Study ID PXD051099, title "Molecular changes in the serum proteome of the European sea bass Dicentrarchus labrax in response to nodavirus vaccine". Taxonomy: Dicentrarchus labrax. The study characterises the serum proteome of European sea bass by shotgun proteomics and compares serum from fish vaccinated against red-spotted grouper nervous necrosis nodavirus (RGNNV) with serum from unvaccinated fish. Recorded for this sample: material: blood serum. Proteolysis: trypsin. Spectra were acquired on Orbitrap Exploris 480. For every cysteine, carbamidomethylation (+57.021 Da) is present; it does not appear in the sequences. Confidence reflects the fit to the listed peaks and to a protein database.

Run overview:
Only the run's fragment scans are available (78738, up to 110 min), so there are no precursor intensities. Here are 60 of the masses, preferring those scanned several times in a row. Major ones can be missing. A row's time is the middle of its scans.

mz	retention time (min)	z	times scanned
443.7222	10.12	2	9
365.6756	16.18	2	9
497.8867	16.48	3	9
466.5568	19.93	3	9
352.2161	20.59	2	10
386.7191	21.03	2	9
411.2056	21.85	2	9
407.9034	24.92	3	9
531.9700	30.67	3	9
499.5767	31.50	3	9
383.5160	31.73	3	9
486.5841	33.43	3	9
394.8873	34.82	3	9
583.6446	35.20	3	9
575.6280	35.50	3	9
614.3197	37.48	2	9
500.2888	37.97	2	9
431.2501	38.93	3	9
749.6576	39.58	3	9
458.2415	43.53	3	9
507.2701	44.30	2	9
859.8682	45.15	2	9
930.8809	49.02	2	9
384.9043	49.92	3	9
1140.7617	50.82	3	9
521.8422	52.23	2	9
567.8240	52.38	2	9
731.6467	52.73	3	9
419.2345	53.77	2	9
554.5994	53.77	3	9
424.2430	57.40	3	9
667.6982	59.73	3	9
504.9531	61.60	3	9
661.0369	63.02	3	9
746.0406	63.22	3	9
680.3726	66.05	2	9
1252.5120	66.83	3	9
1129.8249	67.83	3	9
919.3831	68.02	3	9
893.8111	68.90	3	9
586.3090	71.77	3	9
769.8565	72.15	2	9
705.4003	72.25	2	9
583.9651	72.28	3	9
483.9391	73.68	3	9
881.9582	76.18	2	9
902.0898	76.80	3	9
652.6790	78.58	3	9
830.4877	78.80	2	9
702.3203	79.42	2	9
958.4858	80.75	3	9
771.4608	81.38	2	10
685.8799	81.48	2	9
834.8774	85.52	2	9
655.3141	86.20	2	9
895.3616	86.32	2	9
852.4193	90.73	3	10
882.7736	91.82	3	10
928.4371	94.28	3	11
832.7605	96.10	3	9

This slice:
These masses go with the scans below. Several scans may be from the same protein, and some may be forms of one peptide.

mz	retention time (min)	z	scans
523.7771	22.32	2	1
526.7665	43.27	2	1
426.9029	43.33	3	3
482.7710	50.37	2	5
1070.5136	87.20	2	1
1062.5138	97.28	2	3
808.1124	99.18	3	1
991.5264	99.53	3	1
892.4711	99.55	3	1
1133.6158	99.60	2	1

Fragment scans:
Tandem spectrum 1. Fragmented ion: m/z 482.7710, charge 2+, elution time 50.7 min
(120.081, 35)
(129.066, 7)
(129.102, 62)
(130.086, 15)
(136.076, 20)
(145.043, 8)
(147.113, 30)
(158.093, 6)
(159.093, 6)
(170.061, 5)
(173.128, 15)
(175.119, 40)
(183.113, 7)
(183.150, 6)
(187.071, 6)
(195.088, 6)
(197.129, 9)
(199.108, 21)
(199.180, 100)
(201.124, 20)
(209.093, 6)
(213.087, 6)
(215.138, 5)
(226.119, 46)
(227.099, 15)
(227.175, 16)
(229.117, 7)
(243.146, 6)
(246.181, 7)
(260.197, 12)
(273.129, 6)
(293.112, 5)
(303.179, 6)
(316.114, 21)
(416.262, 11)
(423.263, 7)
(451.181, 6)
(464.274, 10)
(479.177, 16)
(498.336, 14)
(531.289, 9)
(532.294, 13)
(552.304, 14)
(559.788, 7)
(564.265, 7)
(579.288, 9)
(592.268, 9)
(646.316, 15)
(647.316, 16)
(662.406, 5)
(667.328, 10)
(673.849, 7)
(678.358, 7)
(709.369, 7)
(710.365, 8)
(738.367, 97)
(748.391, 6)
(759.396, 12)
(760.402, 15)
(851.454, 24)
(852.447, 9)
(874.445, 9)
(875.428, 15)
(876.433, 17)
Labelled peaks: 147.11 (y1) | 260.20 (y2) | 423.26 (y3) | 552.30 (y4) | 667.33 (y5) | 738.37 (y6) | 851.45 (y7) | 227.18 (b2) | 129.10 (y1-H2O) | 130.09 (y1-NH3) | 199.18 (a2) | 316.11 (internal ADE) | 479.18 (internal ADEY) | 136.08 (Y immonium)
Rank 1: LIADEYLK
How sure: 0.99

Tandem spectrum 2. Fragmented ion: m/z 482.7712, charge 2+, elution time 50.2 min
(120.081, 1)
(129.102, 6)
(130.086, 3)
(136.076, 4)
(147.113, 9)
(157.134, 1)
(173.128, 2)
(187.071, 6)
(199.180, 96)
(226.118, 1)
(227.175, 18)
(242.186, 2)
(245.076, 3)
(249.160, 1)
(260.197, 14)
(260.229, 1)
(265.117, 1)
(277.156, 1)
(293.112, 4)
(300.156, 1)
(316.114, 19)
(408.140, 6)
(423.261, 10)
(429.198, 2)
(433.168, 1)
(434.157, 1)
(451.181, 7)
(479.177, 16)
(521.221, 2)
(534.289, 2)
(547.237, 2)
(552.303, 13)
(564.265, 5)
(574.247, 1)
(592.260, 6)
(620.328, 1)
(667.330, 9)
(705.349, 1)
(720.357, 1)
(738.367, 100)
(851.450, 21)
Same precursor as scan 1. The peaks in common include that scan's b2, y1, y2, y3, y4, y5, y6 and y7.
Labelled peaks: 147.11 (y1) | 260.20 (y2) | 423.26 (y3) | 552.30 (y4) | 667.33 (y5) | 738.37 (y6) | 851.45 (y7) | 227.18 (b2) | 705.35 (b6) | 129.10 (y1-H2O) | 130.09 (y1-NH3) | 242.19 (y2-H2O) | 534.29 (y4-H2O) | 720.36 (y6-H2O) | 199.18 (a2) | 187.07 (internal AD) | 245.08 (internal DE) | 249.16 (internal YL-CO) | 265.12 (internal EY-CO) | 277.16 (internal YL) | 293.11 (internal EY) | 300.16 (internal IAD) | 316.11 (internal ADE) | 408.14 (internal DEY) | 429.20 (internal IADE) | 479.18 (internal ADEY) | 521.22 (internal DEYL) | 136.08 (Y immonium)
Rank 1: LIADEYLK
How sure: 0.99

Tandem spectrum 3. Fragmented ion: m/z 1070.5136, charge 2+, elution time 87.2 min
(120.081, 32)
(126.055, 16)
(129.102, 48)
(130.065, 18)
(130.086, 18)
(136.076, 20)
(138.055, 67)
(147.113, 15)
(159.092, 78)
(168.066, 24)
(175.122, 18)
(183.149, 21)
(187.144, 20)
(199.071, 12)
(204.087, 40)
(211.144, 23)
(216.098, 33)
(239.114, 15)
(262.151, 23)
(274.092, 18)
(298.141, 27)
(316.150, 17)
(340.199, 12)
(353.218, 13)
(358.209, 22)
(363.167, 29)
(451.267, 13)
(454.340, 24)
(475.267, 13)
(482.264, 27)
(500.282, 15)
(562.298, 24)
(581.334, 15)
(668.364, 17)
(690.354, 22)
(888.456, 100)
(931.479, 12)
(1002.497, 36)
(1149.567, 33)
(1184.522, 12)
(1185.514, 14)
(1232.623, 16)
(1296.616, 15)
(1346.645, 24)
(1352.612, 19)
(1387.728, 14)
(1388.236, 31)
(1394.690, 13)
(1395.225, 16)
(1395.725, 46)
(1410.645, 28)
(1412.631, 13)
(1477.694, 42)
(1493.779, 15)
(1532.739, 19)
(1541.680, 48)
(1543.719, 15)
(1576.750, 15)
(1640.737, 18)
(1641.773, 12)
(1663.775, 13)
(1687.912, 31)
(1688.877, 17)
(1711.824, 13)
Labelled peaks: 175.12 (y1) | 475.27 (y4) | 562.30 (y5) | 690.35 (y7) | 888.46 (y9) | 1002.50 (y10) | 1149.57 (y11) | 1296.62 (y12) | 1410.65 (y13) | 1541.68 (y14) | 1640.74 (y15) | 316.15 (b3) | 1346.65 (y13-CH4SO) | 1477.69 (y14-CH4SO) | 1576.75 (y15-CH4SO) | 199.07 (b2-H2O) | 298.14 (b3-H2O) | 482.26 (b5-H2O) | 581.33 (b6-H2O) | 216.10 (internal GAS) | 120.08 (F immonium)
Rank 1: ESVLAVMNM[Oxidation]FNPTGASSVNR
How sure: 0.99

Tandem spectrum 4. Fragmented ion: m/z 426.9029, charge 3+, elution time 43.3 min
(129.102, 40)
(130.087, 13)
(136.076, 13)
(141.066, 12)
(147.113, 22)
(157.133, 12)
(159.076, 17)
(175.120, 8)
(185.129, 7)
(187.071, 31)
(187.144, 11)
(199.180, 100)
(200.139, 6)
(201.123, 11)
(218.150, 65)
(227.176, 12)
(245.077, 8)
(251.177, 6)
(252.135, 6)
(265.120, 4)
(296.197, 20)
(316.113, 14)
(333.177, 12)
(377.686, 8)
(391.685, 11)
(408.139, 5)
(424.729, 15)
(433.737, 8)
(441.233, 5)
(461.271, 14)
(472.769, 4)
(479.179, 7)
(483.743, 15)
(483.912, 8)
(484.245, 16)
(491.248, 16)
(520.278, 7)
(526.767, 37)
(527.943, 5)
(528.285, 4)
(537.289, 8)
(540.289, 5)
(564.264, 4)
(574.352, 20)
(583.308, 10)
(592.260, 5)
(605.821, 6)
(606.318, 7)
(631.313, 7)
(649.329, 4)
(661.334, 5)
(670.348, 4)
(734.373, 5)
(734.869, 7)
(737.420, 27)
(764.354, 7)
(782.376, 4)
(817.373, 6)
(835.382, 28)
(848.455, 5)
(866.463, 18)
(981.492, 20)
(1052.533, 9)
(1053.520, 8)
Against scan 2, the neutral mass is about 314.16 Da heavier. Shared peaks include scan 2's b2 and y1. Moved by the same mass: that scan's y2 to 574.35 (y5 here), y3 to 737.42 (y6 here), y4 to 866.46 (y7 here), y5 to 981.49 (y8 here), y6 to 1052.53 (y9 here).
Labelled peaks: 147.11 (y1) | 218.15 (y2) | 333.18 (y3) | 461.27 (y4) | 574.35 (y5) | 737.42 (y6) | 866.46 (y7) | 433.74 (y7++) | 981.49 (y8) | 491.25 (y8++) | 1052.53 (y9) | 526.77 (y9++) | 583.31 (y10++) | 227.18 (b2) | 129.10 (y1-H2O) | 130.09 (y1-NH3) | 200.14 (y2-H2O) | 201.12 (y2-NH3) | 848.46 (y7-H2O) | 424.73 (y7-H2O++) | 199.18 (a2) | 157.13 (internal IA-CO) | 159.08 (internal AD-CO) | 185.13 (internal IA) | 187.07 (internal AD) | 245.08 (internal DE) | 316.11 (internal ADE) | 408.14 (internal DEY) | 479.18 (internal ADEY) | 520.28 (internal YLKD) | 136.08 (Y immonium)
Rank 1: LIADEYLKDAK
How sure: 0.99

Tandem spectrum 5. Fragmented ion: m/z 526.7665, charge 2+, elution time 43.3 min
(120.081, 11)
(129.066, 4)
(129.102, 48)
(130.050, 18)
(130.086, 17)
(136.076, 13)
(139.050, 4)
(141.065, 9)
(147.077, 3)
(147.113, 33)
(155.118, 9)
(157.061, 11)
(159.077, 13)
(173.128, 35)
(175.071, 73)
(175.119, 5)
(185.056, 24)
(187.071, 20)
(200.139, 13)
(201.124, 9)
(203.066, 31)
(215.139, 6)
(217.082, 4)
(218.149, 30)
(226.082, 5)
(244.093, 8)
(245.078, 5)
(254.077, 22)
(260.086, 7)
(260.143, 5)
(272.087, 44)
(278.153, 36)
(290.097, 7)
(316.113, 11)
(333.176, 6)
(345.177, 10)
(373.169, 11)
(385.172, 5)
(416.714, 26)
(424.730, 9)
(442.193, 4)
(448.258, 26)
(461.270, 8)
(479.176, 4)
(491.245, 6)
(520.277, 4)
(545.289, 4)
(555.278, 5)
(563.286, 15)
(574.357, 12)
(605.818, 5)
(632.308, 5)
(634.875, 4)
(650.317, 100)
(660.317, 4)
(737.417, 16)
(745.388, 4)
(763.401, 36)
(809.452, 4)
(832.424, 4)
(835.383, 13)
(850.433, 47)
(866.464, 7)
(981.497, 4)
Compared with scan 4, this peptide measures about 226.17 Da lighter. Recurring here: scan 4's y1, y2, y3, y4, y5, y6, y7 and y8++.
Labelled peaks: 147.11 (y1) | 218.15 (y2) | 333.18 (y3) | 461.27 (y4) | 574.36 (y5) | 737.42 (y6) | 866.46 (y7) | 491.25 (y8++) | 187.07 (b2) | 316.11 (b3) | 479.18 (b4) | 835.38 (b7) | 129.10 (y1-H2O) | 130.09 (y1-NH3) | 200.14 (y2-H2O) | 201.12 (y2-NH3) | 424.73 (y7-H2O++) | 159.08 (a2) | 520.28 (internal YLKD) | 136.08 (Y immonium)
Rank 1: ADEYLKDAK
How sure: 0.99

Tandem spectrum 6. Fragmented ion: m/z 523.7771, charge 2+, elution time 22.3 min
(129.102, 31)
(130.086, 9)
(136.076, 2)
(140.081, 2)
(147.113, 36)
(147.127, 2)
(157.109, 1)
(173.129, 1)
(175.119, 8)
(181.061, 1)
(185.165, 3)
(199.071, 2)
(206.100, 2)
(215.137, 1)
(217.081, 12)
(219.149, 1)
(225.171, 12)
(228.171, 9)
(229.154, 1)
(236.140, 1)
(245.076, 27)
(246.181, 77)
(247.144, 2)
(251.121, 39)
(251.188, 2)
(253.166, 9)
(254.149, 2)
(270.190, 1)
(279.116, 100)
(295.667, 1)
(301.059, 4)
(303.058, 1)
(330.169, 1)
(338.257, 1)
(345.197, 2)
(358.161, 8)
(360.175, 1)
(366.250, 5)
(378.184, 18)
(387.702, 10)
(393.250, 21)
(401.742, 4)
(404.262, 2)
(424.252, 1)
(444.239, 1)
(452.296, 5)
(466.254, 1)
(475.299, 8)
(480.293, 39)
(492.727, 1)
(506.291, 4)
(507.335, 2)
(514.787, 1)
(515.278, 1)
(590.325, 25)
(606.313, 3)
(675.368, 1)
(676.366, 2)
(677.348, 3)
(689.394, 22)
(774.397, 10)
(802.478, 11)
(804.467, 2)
Labelled peaks: 175.12 (y1) | 404.26 (y3) | 475.30 (y4) | 590.33 (y5) | 295.67 (y5++) | 689.39 (y6) | 345.20 (y6++) | 802.48 (y7) | 401.74 (y7++) | 245.08 (b2) | 358.16 (b3) | 157.11 (y1-H2O) | 217.08 (a2) | 330.17 (a3)
Rank 1: DELVDATKR
How sure: 0.99

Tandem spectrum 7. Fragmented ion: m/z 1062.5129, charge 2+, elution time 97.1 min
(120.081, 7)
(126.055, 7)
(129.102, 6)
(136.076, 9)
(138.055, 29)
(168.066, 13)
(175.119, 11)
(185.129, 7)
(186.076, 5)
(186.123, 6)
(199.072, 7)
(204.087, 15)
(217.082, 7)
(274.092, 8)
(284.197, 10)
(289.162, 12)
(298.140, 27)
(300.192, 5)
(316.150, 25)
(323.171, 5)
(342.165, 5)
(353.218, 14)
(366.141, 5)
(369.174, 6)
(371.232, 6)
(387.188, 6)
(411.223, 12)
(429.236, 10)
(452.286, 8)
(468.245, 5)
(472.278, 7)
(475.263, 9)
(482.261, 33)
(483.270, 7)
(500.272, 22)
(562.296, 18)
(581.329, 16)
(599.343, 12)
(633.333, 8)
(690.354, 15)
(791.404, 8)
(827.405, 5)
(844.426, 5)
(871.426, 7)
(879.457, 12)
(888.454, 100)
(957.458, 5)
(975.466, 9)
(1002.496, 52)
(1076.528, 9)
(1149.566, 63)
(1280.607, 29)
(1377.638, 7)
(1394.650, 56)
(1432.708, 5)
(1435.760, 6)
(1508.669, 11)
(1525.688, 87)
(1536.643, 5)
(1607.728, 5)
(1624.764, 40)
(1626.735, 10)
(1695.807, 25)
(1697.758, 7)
Against scan 3, the neutral mass is about 16.00 Da lighter. The peaks in common include scan 3's b3, y1, y4, y5, y7, y9, y10 and y11. Moved by the same mass: scan 3's y12 to 1280.61, y13 to 1394.65, y14 to 1525.69, y15 to 1624.76.
Labelled peaks: 175.12 (y1) | 289.16 (y2) | 475.26 (y4) | 562.30 (y5) | 633.33 (y6) | 690.35 (y7) | 791.40 (y8) | 888.45 (y9) | 1002.50 (y10) | 1149.57 (y11) | 1280.61 (y12) | 1394.65 (y13) | 1525.69 (y14) | 1624.76 (y15) | 1695.81 (y16) | 217.08 (b2) | 316.15 (b3) | 429.24 (b4) | 500.27 (b5) | 599.34 (b6) | 844.43 (b8) | 975.47 (b9) | 871.43 (y9-NH3) | 1508.67 (y14-NH3) | 1607.73 (y15-NH3) | 199.07 (b2-H2O) | 298.14 (b3-H2O) | 411.22 (b4-H2O) | 482.26 (b5-H2O) | 581.33 (b6-H2O) | 827.41 (b8-NH3) | 957.46 (b9-H2O) | 472.28 (a5) | 185.13 (internal LA) | 284.20 (internal VLA) | 300.19 (internal SVL) | 371.23 (internal SVLA) | 120.08 (F immonium)
Rank 1: ESVLAVMNMFNPTGASSVNR
How sure: 0.99

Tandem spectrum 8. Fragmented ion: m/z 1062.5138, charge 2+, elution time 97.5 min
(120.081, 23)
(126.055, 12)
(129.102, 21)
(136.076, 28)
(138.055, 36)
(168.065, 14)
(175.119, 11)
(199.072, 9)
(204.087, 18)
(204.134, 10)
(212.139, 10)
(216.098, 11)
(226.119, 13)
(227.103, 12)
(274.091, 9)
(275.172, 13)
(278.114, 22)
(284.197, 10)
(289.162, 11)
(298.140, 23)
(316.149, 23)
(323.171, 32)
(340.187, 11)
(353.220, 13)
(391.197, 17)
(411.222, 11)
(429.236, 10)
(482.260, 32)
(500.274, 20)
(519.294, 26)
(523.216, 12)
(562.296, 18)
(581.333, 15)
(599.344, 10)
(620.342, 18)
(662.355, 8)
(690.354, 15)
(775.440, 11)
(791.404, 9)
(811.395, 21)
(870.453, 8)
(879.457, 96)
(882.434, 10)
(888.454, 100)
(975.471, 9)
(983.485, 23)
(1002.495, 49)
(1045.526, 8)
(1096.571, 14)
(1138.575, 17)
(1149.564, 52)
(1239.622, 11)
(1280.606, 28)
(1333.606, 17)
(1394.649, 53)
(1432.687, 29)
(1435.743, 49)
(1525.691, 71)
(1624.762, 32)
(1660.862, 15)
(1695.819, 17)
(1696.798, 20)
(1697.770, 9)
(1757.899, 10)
The same precursor as scan 7 and at about the same time. Recurring here: scan 7's y9, y10, y11, y12, y13, y14, y15 and y16.
Labelled peaks: 175.12 (y1) | 289.16 (y2) | 562.30 (y5) | 690.35 (y7) | 791.40 (y8) | 888.45 (y9) | 1002.50 (y10) | 1149.56 (y11) | 1280.61 (y12) | 1394.65 (y13) | 1525.69 (y14) | 1624.76 (y15) | 1695.82 (y16) | 316.15 (b3) | 429.24 (b4) | 500.27 (b5) | 599.34 (b6) | 975.47 (b9) | 870.45 (y9-H2O) | 199.07 (b2-H2O) | 298.14 (b3-H2O) | 411.22 (b4-H2O) | 482.26 (b5-H2O) | 581.33 (b6-H2O) | 216.10 (internal GAS) | 284.20 (internal VLA) | 120.08 (F immonium)
Rank 1: ESVLAVMNMFNPTGASSVNR
How sure: 0.99

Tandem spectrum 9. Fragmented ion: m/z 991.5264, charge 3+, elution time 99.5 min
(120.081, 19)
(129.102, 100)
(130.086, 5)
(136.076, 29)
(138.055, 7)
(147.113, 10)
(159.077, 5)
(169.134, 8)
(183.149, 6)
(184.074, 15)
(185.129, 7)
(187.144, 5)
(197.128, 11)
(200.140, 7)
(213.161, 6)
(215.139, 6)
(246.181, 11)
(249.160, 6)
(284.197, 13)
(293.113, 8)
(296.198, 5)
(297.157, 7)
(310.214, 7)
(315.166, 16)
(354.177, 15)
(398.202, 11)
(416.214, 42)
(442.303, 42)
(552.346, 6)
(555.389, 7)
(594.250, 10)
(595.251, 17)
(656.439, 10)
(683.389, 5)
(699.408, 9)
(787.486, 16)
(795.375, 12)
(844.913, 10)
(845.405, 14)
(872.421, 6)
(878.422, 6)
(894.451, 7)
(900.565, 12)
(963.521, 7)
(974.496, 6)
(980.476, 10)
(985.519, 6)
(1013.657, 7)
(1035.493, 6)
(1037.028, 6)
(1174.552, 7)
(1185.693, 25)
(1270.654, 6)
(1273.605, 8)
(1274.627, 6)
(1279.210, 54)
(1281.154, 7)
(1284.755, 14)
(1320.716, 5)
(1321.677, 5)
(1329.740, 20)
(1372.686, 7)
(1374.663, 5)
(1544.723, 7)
Labelled peaks: 147.11 (y1) | 246.18 (y2) | 442.30 (y4) | 555.39 (y5) | 656.44 (y6) | 787.49 (y7) | 900.57 (y8) | 1013.66 (y9) | 1185.69 (y11) | 1284.76 (y12) | 315.17 (b3) | 416.21 (b4) | 795.38 (b14++) | 844.91 (b15++) | 894.45 (b16++) | 980.48 (b18++) | 1037.03 (b19++) | 129.10 (y1-H2O) | 130.09 (y1-NH3) | 1270.65 (y23-NH3++) | 1320.72 (y24-H2O++) | 297.16 (b3-H2O) | 398.20 (b4-H2O) | 159.08 (a2) | 985.52 (prec-H2O+++) | 169.13 (internal PV-CO) | 187.14 (internal TL-CO) | 197.13 (internal PV) | 200.14 (internal AK) | 215.14 (internal TL) | 296.20 (internal PVV) | 310.21 (internal LPV) | 120.08 (F immonium)
Rank 1: DAKTPEEIRDGFTEVVGDLLMTLPVVK
How sure: 0.99

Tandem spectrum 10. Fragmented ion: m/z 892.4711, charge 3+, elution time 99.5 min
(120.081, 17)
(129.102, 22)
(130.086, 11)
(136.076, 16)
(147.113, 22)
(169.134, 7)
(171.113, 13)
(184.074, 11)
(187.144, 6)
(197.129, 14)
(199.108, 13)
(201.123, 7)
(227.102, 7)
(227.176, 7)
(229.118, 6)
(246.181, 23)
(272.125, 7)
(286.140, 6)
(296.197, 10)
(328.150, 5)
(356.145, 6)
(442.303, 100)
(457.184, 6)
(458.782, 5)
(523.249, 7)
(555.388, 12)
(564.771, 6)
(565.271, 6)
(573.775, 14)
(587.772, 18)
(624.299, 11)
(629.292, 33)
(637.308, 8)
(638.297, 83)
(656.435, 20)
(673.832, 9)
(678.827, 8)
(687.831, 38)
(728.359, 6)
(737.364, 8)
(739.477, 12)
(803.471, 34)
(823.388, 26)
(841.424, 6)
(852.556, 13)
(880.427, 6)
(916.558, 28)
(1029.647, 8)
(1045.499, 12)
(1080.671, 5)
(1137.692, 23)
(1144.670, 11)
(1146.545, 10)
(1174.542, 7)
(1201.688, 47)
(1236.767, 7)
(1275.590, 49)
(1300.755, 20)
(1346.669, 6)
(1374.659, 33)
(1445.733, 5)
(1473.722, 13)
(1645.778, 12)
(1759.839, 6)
Labelled peaks: 147.11 (y1) | 246.18 (y2) | 442.30 (y4) | 555.39 (y5) | 656.44 (y6) | 803.47 (y7) | 916.56 (y8) | 458.78 (y8++) | 1029.65 (y9) | 1144.67 (y10) | 1201.69 (y11) | 1300.76 (y12) | 199.11 (b2) | 328.15 (b3) | 1045.50 (b9) | 523.25 (b9++) | 1146.55 (b10) | 573.78 (b10++) | 1275.59 (b11) | 638.30 (b11++) | 1374.66 (b12) | 687.83 (b12++) | 1473.72 (b13) | 737.36 (b13++) | 1645.78 (b15) | 823.39 (b15++) | 129.10 (y1-H2O) | 130.09 (y1-NH3) | 739.48 (y7-CH4SO) | 852.56 (y8-CH4SO) | 1080.67 (y10-CH4SO) | 1137.69 (y11-CH4SO) | 880.43 (b8-H2O) | 564.77 (b10-H2O++) | 629.29 (b11-H2O++) | 678.83 (b12-H2O++) | 728.36 (b13-H2O++) | 171.11 (a2) | 1346.67 (a12) | 1445.73 (a13) | 169.13 (internal PV-CO) | 197.13 (internal PV) | 201.12 (internal EV-CO) | 227.10 (internal PE) | 227.18 (internal LL) | 229.12 (internal EV) | 272.13 (internal VGD) | 286.14 (internal GDL) | 296.20 (internal PVV) | 356.15 (internal PEE) | 120.08 (F immonium) | 565.27 (b10-H2O++ M+1)
Rank 1: TPEEIRDGFTEVVGDLLM[Oxidation]TLPVVK with an M+1 precursor
How sure: 0.99

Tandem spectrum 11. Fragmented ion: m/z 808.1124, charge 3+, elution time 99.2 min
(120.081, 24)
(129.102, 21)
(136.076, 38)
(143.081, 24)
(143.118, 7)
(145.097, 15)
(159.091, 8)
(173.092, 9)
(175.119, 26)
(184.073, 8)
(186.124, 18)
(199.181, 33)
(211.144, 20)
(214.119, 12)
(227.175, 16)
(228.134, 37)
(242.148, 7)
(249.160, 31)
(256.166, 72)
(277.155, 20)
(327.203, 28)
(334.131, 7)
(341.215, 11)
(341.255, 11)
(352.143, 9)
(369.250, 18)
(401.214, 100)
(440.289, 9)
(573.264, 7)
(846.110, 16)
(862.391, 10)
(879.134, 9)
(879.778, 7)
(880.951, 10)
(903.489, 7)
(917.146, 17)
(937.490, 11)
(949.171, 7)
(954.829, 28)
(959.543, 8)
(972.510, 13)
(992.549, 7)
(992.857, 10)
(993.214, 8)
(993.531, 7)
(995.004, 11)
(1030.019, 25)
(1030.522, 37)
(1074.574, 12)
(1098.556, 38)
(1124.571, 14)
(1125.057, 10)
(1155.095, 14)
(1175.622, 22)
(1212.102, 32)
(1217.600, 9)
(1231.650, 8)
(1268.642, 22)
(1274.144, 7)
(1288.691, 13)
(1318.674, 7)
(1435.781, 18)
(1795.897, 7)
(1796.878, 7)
Labelled peaks: 175.12 (y1) | 959.54 (y8) | 1074.57 (y9) | 1175.62 (y10) | 1288.69 (y11) | 1435.78 (y12) | 903.49 (y16++) | 277.16 (b2) | 249.16 (a2) | 120.08 (F immonium) | 136.08 (Y immonium)
Rank 1: IYLGAVVDGVFLTDTAEELLKR
How sure: 0.90

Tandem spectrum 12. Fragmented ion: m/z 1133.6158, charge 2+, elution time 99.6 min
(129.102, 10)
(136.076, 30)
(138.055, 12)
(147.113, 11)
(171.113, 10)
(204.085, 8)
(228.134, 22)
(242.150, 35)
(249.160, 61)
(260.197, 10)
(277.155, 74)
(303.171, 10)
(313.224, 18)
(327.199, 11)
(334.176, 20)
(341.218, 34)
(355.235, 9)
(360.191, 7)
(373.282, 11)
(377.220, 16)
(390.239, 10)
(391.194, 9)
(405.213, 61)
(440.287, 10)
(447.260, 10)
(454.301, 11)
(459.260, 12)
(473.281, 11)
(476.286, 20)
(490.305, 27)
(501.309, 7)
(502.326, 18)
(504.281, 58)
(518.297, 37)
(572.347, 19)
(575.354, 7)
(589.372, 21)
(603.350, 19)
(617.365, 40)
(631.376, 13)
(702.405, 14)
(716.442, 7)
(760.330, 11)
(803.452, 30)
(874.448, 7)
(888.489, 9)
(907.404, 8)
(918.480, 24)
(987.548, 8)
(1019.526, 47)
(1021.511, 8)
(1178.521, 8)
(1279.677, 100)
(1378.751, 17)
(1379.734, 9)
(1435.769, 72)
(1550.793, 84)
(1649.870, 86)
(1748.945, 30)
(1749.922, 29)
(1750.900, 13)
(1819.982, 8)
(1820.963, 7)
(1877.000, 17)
Relative to scan 11, this peptide measures about 156.10 Da lighter. Recurring here: that scan's b2. Moved by the same mass: scan 11's y8 to 803.45 (y7 here), y9 to 918.48 (y8 here), y10 to 1019.53 (y9 here), y12 to 1279.68 (y11 here).
Labelled peaks: 147.11 (y1) | 260.20 (y2) | 373.28 (y3) | 502.33 (y4) | 631.38 (y5) | 702.41 (y6) | 803.45 (y7) | 918.48 (y8) | 1019.53 (y9) | 1279.68 (y11) | 1378.75 (y12) | 1435.77 (y13) | 1550.79 (y14) | 1649.87 (y15) | 1748.95 (y16) | 1819.98 (y17) | 1877.00 (y18) | 277.16 (b2) | 390.24 (b3) | 447.26 (b4) | 518.30 (b5) | 617.37 (b6) | 716.44 (b7) | 888.49 (b9) | 987.55 (b10) | 129.10 (y1-H2O) | 249.16 (a2) | 490.31 (a5) | 589.37 (a6) | 171.11 (internal LG) | 228.13 (internal GAV) | 242.15 (internal LGA) | 334.18 (internal YLG) | 341.22 (internal LGAV) | 405.21 (internal YLGA) | 136.08 (Y immonium)
Rank 1: IYLGAVVDGVFLTDTAEELLK
How sure: 0.99

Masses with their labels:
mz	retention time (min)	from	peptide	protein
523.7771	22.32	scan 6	DELVDATKR	ces3
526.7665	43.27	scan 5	ADEYLKDAK	ces3
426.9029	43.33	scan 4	LIADEYLKDAK	ces3
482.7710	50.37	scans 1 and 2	LIADEYLK	ces3
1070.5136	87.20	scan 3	ESVLAVMNM[Oxidation]FNPTGASSVNR	ces3
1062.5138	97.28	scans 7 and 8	ESVLAVMNMFNPTGASSVNR	ces3
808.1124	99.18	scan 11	IYLGAVVDGVFLTDTAEELLKR	ces3
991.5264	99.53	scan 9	DAKTPEEIRDGFTEVVGDLLMTLPVVK	ces3
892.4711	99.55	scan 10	TPEEIRDGFTEVVGDLLM[Oxidation]TLPVVK with an M+1 precursor	ces3
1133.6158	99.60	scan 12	IYLGAVVDGVFLTDTAEELLK	ces3

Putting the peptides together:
- Scans 1, 2, 3, 4, 5, 6, 7, 8, 9, 10, 11 and 12: 9 peptides of Carboxylic ester hydrolase (ces3, A0A8C4HKP1). These scans cover residues 293-301, 304-325 and 362-416 of its 558 residues.